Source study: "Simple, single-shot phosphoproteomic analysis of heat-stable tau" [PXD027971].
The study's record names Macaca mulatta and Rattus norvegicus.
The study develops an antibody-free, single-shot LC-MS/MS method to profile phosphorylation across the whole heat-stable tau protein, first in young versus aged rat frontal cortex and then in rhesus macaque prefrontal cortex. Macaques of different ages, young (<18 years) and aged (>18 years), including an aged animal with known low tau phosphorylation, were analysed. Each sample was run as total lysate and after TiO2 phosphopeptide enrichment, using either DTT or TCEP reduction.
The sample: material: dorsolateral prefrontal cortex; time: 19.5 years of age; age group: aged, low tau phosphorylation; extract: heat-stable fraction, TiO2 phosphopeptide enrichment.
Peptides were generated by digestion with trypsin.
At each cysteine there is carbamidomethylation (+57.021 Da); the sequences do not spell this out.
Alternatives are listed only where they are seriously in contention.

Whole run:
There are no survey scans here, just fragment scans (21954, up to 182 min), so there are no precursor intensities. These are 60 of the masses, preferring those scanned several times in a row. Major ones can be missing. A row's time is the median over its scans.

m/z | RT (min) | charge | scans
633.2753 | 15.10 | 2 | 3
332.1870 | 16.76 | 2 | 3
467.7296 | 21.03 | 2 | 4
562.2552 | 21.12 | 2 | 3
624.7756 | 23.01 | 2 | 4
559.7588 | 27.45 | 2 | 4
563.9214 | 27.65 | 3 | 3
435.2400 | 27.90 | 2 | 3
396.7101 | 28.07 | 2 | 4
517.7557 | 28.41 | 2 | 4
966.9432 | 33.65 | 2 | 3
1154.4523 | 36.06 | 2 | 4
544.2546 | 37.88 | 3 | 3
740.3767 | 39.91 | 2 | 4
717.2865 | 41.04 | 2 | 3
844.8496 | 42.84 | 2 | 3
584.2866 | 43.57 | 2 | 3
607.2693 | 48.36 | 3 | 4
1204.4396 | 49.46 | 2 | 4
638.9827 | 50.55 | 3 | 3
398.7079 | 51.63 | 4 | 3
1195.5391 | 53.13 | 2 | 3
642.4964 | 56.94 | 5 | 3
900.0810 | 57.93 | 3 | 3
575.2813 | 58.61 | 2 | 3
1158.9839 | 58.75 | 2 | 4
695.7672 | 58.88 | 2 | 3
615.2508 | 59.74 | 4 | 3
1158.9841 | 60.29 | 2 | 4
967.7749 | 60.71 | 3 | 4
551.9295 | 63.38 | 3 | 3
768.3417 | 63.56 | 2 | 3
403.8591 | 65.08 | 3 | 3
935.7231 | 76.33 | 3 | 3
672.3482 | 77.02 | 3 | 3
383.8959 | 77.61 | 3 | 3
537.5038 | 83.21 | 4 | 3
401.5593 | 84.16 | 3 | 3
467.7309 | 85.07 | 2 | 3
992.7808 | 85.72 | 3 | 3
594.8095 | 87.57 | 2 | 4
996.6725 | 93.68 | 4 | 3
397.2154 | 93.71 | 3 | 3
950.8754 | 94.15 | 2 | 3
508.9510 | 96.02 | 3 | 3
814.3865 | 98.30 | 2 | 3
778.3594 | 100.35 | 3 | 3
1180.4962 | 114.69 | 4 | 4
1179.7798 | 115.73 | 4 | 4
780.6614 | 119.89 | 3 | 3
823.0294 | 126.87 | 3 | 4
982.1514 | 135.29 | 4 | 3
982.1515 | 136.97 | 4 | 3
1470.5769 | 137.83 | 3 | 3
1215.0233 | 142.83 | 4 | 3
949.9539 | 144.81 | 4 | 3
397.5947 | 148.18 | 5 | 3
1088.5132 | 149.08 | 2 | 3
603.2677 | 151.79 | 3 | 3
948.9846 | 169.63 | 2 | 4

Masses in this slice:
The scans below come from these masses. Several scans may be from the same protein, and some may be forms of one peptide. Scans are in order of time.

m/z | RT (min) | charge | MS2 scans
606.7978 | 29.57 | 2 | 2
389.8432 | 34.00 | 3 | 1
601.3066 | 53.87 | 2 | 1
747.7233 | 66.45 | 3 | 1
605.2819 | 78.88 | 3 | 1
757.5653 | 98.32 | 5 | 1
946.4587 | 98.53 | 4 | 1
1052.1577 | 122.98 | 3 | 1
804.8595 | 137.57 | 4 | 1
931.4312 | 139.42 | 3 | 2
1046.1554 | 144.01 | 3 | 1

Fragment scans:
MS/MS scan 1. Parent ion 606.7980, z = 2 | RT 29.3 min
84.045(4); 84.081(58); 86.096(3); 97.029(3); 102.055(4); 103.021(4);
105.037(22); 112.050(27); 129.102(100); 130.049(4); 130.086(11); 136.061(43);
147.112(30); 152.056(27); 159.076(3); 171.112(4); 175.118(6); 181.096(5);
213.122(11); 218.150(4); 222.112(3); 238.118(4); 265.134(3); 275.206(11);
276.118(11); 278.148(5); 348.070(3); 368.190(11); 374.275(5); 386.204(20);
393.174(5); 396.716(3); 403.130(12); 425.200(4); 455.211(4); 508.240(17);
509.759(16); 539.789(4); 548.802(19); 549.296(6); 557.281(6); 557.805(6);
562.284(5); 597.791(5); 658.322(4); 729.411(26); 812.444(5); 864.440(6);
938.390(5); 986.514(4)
Leading candidate: KSST(ph)PEEVKK 80%; else KS(ph)STPEEVKK 10%; else KSS(ph)TPEEVKK 10%
Source protein: Cofilin 1 (CFL1, A0A1D5RAM4)
Peak labels (best match):
imm. E-H2O 84.045
imm. K-NH3 84.081
imm. E 102.055
y_1-H2O 129.102
y_1-NH3 130.086
y_1 147.112
y_2 275.206
y_3 374.275
b_4-H3PO4 386.204
PEEV internal 455.211
precursor-H3PO4++ 557.805
precursor-H2O++ 597.791
y_6 729.411
y_7-H3PO4 812.444
b_8 938.390
y_9-H3PO4 986.514

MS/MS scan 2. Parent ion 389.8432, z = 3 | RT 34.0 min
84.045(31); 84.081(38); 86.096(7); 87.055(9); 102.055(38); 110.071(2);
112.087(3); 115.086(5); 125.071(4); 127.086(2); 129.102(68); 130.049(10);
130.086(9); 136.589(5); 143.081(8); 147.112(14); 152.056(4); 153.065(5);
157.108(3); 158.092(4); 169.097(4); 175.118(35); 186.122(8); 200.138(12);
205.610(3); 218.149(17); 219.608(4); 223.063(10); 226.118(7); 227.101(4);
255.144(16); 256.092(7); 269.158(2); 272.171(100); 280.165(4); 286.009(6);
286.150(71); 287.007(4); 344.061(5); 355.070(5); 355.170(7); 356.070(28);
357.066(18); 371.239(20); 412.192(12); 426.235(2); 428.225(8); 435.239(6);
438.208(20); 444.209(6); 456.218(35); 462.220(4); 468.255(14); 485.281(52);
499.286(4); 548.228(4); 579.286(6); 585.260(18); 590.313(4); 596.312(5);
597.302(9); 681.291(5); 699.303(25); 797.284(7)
Leading candidate: RES(ph)TENVPR 90%; else REST(ph)ENVPR 10%
Source protein: Pro-neuropeptide Y (NPY, Q9XSW6)
Peak labels (best match):
imm. E-H2O 84.045
imm. N 87.055
imm. E 102.055
imm. R-NH3 112.087
y_2++ 136.589
y_1-H2O 157.108
y_1-NH3 158.092
y_1 175.118
y_3++ 186.122
y_2-NH3 255.144
y_2 272.171
b_2 286.150
b_3-H3PO4 355.170
y_3 371.239
TENV internal 444.209
b_4-H3PO4 456.218
y_4-NH3 468.255
y_4 485.281
b_5-H3PO4 585.260
y_5-H2O 596.312
y_5-NH3 597.302
b_6-H3PO4 699.303
b_6 797.284

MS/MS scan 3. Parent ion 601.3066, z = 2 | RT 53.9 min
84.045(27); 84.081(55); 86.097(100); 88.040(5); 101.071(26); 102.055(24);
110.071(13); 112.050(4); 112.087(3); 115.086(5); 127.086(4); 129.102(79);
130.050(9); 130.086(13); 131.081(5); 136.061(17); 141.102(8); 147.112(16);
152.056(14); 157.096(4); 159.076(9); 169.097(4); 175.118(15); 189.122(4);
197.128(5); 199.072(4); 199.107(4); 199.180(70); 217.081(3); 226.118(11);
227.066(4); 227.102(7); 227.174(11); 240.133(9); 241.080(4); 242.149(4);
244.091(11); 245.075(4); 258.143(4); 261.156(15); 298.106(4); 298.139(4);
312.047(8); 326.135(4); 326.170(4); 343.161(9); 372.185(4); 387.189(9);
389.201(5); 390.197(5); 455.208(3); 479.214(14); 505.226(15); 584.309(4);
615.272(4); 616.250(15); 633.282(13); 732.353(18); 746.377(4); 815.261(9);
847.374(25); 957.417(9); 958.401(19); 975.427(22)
Leading candidate: LLQDVQDENK 99%
Source protein: Kinectin 1 (KTN1, A0A1D5R536)
Peak labels:
imm. E-H2O 84.045
imm. K-NH3 84.081
imm. L/I 86.097
imm. D 88.040
imm. Q 101.071
imm. E 102.055
y_1-H2O 129.102
y_1-NH3 130.086
y_1 147.112
a_2 199.180
DE-CO internal 217.081
DE-H2O internal 227.066
b_2 227.174
LQ internal 242.149
QD internal 244.091
DE internal 245.075
y_2 261.156
QDV internal 343.161
y_3-H2O 372.185
y_3 390.197
y_8-H2O++ 479.214
y_4 505.226
y_5-H2O 615.272
y_5-NH3 616.250
y_5 633.282
y_6 732.353
y_7 847.374
y_8-H2O 957.417
y_8-NH3 958.401
y_8 975.427

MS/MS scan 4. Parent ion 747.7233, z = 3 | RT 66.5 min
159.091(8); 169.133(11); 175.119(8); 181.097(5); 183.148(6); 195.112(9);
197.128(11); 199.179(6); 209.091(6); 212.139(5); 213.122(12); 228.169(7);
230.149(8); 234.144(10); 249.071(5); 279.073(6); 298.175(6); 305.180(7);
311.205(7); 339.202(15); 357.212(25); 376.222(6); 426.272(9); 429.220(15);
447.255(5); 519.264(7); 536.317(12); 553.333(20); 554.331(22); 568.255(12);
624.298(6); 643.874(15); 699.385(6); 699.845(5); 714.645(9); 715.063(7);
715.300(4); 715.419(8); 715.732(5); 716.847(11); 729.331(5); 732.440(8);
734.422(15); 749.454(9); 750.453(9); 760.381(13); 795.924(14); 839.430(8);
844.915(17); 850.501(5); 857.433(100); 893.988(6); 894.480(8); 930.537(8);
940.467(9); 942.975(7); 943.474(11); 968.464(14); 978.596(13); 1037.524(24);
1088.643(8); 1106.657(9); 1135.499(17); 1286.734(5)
Leading candidate: KVEPVPVTKQPT(ph)PPSEAAASK 99%
Source protein: Kinectin 1 (KTN1, A0A1D5R536)
Peak labels:
PV-CO internal 169.133
PP internal 195.112
PV internal 197.128
TK-H2O internal 212.139
b_2 228.169
TK internal 230.149
y_2 234.144
PT(ph) internal 279.073
PVT internal 298.175
y_3 305.180
b_3-H2O 339.202
b_3 357.212
y_4 376.222
PVTK internal 426.272
y_9++ 429.220
y_5 447.255
y_11-H3PO4++ 519.264
b_5 553.333
PVTKQ internal 554.331
y_11++ 568.255
b_12-H3PO4++ 643.874
precursor-H3PO4+++ 715.063
b_7 749.454
y_8 760.381
y_16-H3PO4++ 795.924
y_9-H2O 839.430
y_16++ 844.915
b_8 850.501
y_9 857.433
y_18-H3PO4++ 893.988
y_10-H3PO4 940.467
y_18++ 942.975
y_18++ 13C 943.474
b_9 978.596
y_11-H3PO4 1037.524
b_10-H2O 1088.643
b_10 1106.657
y_11 1135.499
b_12-H3PO4 1286.734

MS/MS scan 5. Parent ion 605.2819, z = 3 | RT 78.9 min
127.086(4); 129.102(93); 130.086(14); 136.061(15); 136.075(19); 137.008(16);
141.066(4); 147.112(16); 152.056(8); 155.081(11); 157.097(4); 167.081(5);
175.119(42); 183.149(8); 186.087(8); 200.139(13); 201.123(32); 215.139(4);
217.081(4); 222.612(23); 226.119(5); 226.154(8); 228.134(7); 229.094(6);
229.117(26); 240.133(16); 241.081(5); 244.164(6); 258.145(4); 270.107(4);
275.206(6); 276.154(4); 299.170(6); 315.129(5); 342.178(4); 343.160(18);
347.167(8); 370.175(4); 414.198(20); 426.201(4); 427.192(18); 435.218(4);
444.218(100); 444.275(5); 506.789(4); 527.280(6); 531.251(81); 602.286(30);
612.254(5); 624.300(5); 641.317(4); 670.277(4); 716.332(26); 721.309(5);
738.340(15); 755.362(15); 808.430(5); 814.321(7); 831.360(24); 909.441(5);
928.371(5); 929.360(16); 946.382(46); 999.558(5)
Leading candidate: VENALNNLDDNASPGDR 99%
Source protein: Shroom family member 2 (SHROOM2, F7HNU4)
Peak labels:
PG-CO internal 127.086
PG internal 155.081
y_1 175.119
NA internal 186.087
LN-CO internal 200.139
a_2 201.123
y_4++ 222.612
LN internal 228.134
NN internal 229.094
b_2 229.117
PGD internal 270.107
NAL internal 299.170
ENA internal 315.129
LNN internal 342.178
b_3 343.160
y_3 347.167
b_4 414.198
y_4-H2O 426.201
y_4-NH3 427.192
y_4 444.218
b_5 527.280
y_5 531.251
y_6 602.286
b_6-NH3 624.300
b_6 641.317
y_7 716.332
b_7-NH3 738.340
b_7 755.362
y_8-NH3 814.321
y_8 831.360
y_9-H2O 928.371
y_9-NH3 929.360
y_9 946.382

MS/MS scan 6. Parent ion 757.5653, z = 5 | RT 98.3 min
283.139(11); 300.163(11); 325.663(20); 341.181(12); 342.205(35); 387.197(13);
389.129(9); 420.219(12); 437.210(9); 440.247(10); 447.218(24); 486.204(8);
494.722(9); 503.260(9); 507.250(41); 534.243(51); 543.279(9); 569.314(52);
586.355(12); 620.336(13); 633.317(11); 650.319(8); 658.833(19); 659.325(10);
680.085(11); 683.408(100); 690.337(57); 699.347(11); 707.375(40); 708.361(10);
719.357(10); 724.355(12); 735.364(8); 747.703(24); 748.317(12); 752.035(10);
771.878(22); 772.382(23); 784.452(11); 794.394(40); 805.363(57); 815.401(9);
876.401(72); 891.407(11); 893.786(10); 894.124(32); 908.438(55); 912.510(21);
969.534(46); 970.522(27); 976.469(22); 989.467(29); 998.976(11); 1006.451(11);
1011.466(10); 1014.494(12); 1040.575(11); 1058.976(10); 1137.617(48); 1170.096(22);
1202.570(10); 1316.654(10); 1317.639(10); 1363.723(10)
Leading candidate: GNKSPS(ph)PPDGSPAATPEIRVN(deam)HEPEPAGGATPGATLPK isolated at M+1 85%
Source protein: Myc box-dependent-interacting protein 1 (EGK_05768, G7NB43)
Peak labels:
b_3-NH3 283.139
b_3 300.163
b_7-H3PO4++ 325.663
PAAT internal 341.181
y_7++ 342.205
b_4 387.197
PGATL internal 440.247
y_13++ 569.314
y_6 586.355
b_7-H3PO4 650.319
y_7 683.408
y_8 784.452
y_17++ 815.401
y_27+++ 893.786
y_27+++ 13C 894.124
y_10 912.510
y_11 969.534
b_11-H3PO4 1006.451
b_20-NH3++ 1011.466
y_12 1040.575
y_13 1137.617
y_23++ 1170.096
y_15 1363.723

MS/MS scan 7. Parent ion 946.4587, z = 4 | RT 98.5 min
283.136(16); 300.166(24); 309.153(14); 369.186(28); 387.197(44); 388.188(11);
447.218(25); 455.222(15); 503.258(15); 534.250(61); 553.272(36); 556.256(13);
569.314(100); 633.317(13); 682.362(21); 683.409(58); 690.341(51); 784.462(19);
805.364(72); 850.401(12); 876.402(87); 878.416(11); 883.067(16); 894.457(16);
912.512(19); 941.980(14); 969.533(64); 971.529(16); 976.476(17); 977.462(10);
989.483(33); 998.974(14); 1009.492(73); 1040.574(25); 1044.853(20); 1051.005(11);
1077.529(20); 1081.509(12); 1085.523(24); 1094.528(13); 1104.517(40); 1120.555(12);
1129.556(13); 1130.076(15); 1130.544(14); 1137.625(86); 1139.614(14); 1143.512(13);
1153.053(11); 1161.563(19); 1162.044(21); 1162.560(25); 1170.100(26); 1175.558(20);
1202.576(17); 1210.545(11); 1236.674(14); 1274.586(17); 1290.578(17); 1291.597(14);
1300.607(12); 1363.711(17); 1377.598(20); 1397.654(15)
Leading candidate: GNKSPS(ph)PPDGSPAATPEIRVN(deam)HEPEPAGGATPGATLPK 90%
Source protein: Myc box-dependent-interacting protein 1 (EGK_05768, G7NB43)
Peak labels:
b_3-NH3 283.136
b_3 300.166
b_4-H2O 369.186
b_4 387.197
PAGGAT internal 455.222
b_6-H3PO4 553.272
y_13++ 569.314
y_15++ 682.362
y_7 683.409
y_10 912.512
y_11 969.533
y_12 1040.574
y_32+++ 1044.853
y_13 1137.625
b_23-H3PO4++ 1161.563
y_23++ 1170.100
b_23++ 1210.545
y_15 1363.711

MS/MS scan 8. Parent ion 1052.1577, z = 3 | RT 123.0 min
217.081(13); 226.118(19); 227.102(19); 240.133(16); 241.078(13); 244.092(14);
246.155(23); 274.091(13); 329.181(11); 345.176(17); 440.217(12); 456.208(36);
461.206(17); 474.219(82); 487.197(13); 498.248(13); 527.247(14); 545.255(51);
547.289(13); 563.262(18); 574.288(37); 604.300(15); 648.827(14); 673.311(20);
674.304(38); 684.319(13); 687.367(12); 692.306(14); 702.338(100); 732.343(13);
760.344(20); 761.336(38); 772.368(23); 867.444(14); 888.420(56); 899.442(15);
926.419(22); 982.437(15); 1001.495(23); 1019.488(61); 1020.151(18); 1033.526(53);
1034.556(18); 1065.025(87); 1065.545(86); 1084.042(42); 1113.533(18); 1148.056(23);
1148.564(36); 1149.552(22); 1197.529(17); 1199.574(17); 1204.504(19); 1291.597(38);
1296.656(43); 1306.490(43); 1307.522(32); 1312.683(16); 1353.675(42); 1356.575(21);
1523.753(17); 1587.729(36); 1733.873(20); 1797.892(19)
Leading candidate: SEKEAQSPS(ph)PPHPISM(ox)GPPTLWPETEAR isolated at M+2 90%; else SEKEAQSPS(ph)PPHP(ox)ISMGPPTLWPETEAR isolated at M+2 5%
Source protein: Microtubule associated protein 1A (EGK_17426, G7MX09)
Peak labels (best match):
b_2 217.081
PE internal 227.102
y_2 246.155
KEA internal 329.181
b_3 345.176
b_4-H2O 456.208
b_4 474.219
b_5-H2O 527.247
b_5 545.255
y_11++ 648.827
b_6 673.311
y_6 702.338
b_7 760.344
y_16-CH4SO++ 867.444
y_7 888.420
y_16++ 899.442
b_9-H3PO4 926.419
y_8 1001.495
y_19++ 1065.025
y_21-H3PO4++ 1148.056
y_21-H3PO4++ 13C 1148.564
y_11 1296.656
y_12 1353.675
y_14-CH4SO 1523.753
y_14 1587.729
y_16-CH4SO 1733.873
y_16 1797.892

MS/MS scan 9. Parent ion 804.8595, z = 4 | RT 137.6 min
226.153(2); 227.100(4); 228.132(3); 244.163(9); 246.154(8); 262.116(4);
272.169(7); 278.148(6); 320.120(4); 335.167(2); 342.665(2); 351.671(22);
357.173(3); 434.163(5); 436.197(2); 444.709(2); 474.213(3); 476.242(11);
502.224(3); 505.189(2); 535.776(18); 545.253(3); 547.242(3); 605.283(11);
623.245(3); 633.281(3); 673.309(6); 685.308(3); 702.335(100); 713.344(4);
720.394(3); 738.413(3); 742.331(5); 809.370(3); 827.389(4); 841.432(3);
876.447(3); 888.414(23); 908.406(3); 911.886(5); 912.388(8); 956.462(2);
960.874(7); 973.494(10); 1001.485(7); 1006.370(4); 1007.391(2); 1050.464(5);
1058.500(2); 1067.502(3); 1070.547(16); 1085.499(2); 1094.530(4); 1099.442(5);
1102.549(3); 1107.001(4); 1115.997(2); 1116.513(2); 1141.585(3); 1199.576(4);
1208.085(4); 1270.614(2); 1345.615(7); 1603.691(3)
Leading candidate: SEKEAQS(ph)PS(ph)PPHPISMGPPTLWPETEAR 55%; else SEKEAQS(ph)PSPPHPIS(ph)MGPPTLWPETEAR 25%; else SEKEAQSPS(ph)PPHPIS(ph)MGPPTLWPETEAR 5%
Source protein: Microtubule associated protein 1A (EGK_17426, G7MX09)
Peak labels (best match):
PE internal 227.100
y_2 246.154
y_6-H2O++ 342.665
y_6++ 351.671
y_7-NH3++ 436.197
y_7++ 444.709
b_4 474.213
y_4 476.242
b_5 545.253
y_5 605.283
b_6 673.309
y_6-NH3 685.308
y_6 702.335
b_7-H3PO4 742.331
y_7 888.414
b_17-H3PO4++ 911.886
b_17-H3PO4++ 13C 912.388
b_17++ 960.874
b_9-H3PO4 1006.370
b_20-H2O++ 1099.442
y_9 1102.549
b_21-H3PO4++ 1115.997
Probable second peptide in the scan: DGFNIEEPYEDKPDKTAEAPPSEAMTLPK, charge 4, m/z 805.63; its peaks: y_2 244.163, b_3 320.120, b_4 434.163, b_5 547.242, y_8 876.447, y_9 973.494, y_10 1070.547, y_11 1141.585

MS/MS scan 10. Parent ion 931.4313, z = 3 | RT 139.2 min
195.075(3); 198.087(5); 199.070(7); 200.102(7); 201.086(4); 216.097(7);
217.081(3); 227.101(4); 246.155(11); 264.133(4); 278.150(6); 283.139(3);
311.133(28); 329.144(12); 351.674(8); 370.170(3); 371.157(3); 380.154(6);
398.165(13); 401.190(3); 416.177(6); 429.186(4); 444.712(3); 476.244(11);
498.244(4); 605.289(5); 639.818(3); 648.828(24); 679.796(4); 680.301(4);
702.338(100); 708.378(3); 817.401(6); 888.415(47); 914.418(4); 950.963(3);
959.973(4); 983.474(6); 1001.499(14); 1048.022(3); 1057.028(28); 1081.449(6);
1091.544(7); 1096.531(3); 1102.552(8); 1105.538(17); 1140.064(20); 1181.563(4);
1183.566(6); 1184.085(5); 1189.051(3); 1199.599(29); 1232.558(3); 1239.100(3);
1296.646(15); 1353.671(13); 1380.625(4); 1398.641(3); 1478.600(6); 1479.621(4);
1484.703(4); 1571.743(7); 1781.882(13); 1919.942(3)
Leading candidate: EAQSPS(ph)PPHPISMGPPTLWPETEAR 99%
Source protein: Microtubule associated protein 1A (EGK_17426, G7MX09)
Peak labels:
QS-H2O internal 198.087
AQ internal 200.102
b_2 201.086
QS internal 216.097
PE internal 227.101
y_2 246.155
b_3-H2O 311.133
b_3 329.144
y_6++ 351.674
b_4-H2O 398.165
b_4 416.177
y_7++ 444.712
y_4 476.244
y_5 605.289
y_11-H2O++ 639.818
y_11++ 648.828
y_6 702.338
y_7 888.415
y_17-H2O++ 950.963
y_17++ 959.973
y_8 1001.499
y_19-H2O++ 1048.022
y_19++ 1057.028
y_20-H3PO4++ 1091.544
y_9 1102.552
y_21-H3PO4++ 1140.064
y_21++ 1189.051
y_10 1199.599
y_22++ 1232.558
y_11 1296.646
y_12 1353.671
b_14-H3PO4 1398.641
b_14-H2O 1478.600
y_13 1484.703
y_14 1571.743
y_16 1781.882

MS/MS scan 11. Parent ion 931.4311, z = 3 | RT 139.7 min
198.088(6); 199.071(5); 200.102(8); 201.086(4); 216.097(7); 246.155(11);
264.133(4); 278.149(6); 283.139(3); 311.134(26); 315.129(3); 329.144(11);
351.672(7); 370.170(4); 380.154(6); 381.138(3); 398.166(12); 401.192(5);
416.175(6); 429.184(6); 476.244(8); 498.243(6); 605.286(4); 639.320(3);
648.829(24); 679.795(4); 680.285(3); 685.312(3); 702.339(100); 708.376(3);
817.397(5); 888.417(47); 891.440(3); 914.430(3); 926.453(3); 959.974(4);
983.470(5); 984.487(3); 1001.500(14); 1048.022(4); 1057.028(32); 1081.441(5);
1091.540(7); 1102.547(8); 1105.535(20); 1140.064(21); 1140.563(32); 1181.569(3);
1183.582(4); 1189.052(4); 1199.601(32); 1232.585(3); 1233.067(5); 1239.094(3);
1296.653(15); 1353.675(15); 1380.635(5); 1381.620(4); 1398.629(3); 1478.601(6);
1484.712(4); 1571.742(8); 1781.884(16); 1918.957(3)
The same precursor as scan 10. Recurring here: that scan's y_11++, y_12, y_13, y_14, y_16, y_17++, y_19++ and y_21++.
Leading candidate: EAQSPS(ph)PPHPISMGPPTLWPETEAR 99%
Source protein: Microtubule associated protein 1A (EGK_17426, G7MX09)
Peak labels:
QS-H2O internal 198.088
AQ internal 200.102
b_2 201.086
QS internal 216.097
y_2 246.155
b_3-H2O 311.134
b_3 329.144
y_6++ 351.672
b_4-H2O 398.166
b_4 416.175
y_4 476.244
y_5 605.286
y_11++ 648.829
y_6-NH3 685.312
y_6 702.339
y_7 888.417
y_16++ 891.440
y_17++ 959.974
y_8 1001.500
y_19-H2O++ 1048.022
y_19++ 1057.028
y_20-H3PO4++ 1091.540
y_9 1102.547
y_21-H3PO4++ 1140.064
y_21-H3PO4++ 13C 1140.563
y_22-H3PO4++ 1183.582
y_21++ 1189.052
y_10 1199.601
y_11 1296.653
y_12 1353.675
b_14-H3PO4 1398.629
b_14-H2O 1478.601
y_13 1484.712
y_14 1571.742
y_16 1781.884

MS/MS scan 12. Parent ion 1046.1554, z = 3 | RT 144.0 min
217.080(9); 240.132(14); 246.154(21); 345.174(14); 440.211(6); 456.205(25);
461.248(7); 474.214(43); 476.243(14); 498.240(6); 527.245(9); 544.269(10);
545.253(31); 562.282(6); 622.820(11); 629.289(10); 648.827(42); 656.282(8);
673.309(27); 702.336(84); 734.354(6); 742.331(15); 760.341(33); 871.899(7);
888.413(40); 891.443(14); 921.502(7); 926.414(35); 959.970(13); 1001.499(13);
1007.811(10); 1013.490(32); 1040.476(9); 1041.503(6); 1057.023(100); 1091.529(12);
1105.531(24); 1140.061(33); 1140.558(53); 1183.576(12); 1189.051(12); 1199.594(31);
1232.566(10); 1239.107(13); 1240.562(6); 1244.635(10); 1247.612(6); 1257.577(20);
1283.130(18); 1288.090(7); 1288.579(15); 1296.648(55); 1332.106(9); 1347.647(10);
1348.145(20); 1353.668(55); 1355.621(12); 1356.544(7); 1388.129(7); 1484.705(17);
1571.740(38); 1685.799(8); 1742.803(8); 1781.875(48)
Compared with scan 10, the neutral mass is about 344.17 Da heavier. The peaks in common include scan 10's y_12, y_13, y_14, y_16, y_17++, y_19++, y_21++ and y_22++. Shifted by that mass: that scan's b_2 to 545.253 (b_5 here), b_3 to 673.309 (b_6 here), b_4 to 760.341 (b_7 here).
Leading candidate: SEKEAQSPS(ph)PPHPISMGPPTLWPETEAR 99%
Source protein: Microtubule associated protein 1A (EGK_17426, G7MX09)
Peak labels:
b_2 217.080
y_2 246.154
b_3 345.174
b_4-H2O 456.205
b_4 474.214
y_4 476.243
b_5-H2O 527.245
b_5 545.253
b_12-H3PO4++ 629.289
y_11++ 648.827
b_6-NH3 656.282
b_6 673.309
y_6 702.336
b_14-H3PO4++ 734.354
b_7-H2O 742.331
b_7 760.341
b_17-H3PO4++ 871.899
y_7 888.413
y_16++ 891.443
b_9-H3PO4 926.414
y_17++ 959.970
y_8 1001.499
precursor-H3PO4+++ 1013.490
precursor-NH3+++ 1040.476
y_19++ 1057.023
y_20-H3PO4++ 1091.529
y_21-H3PO4++ 1140.061
y_21-H3PO4++ 13C 1140.558
y_22-H3PO4++ 1183.576
y_21++ 1189.051
y_10 1199.594
y_22++ 1232.566
y_23-H3PO4++ 1247.612
b_12-H3PO4 1257.577
y_24-H3PO4++ 1283.130
y_11 1296.648
y_24++ 1332.106
y_25-H3PO4++ 1347.647
y_25-H3PO4++ 13C 1348.145
y_12 1353.668
y_13 1484.705
y_14 1571.740
b_17-H3PO4 1742.803
y_16 1781.875

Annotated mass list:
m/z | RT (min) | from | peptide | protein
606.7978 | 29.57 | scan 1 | KSST(ph)PEEVKK (site uncertain) | CFL1
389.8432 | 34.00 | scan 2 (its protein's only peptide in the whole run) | RES(ph)TENVPR (site uncertain) | NPY (rests on one peptide)
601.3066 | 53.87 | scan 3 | LLQDVQDENK | KTN1
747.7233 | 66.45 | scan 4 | KVEPVPVTKQPT(ph)PPSEAAASK | KTN1
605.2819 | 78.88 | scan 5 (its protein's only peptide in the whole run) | VENALNNLDDNASPGDR | SHROOM2 (rests on one peptide)
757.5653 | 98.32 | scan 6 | GNKSPS(ph)PPDGSPAATPEIRVN(deam)HEPEPAGGATPGATLPK isolated at M+1 | Myc box-dependent-interacting protein 1 (G7NB43)
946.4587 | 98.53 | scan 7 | GNKSPS(ph)PPDGSPAATPEIRVN(deam)HEPEPAGGATPGATLPK | Myc box-dependent-interacting protein 1 (G7NB43)
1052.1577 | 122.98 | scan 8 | SEKEAQSPS(ph)PPHPISM(ox)GPPTLWPETEAR isolated at M+2 (site uncertain) | Microtubule associated protein 1A (G7MX09)
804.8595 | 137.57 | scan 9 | SEKEAQS(ph)PS(ph)PPHPISMGPPTLWPETEAR (site uncertain) | Microtubule associated protein 1A (G7MX09)
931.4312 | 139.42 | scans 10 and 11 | EAQSPS(ph)PPHPISMGPPTLWPETEAR | Microtubule associated protein 1A (G7MX09)
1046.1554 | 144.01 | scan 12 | SEKEAQSPS(ph)PPHPISMGPPTLWPETEAR | Microtubule associated protein 1A (G7MX09)

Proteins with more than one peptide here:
- Scans 3 and 4: 2 peptides of Kinectin 1 (KTN1, A0A1D5R536). These scans cover residues 142-162 and 962-971 of its 1357 residues.
- Scans 8, 9, 10, 11 and 12: 2 peptides of Microtubule associated protein 1A (EGK_17426, G7MX09). These scans cover residues 2399-2426 of its 2992 residues.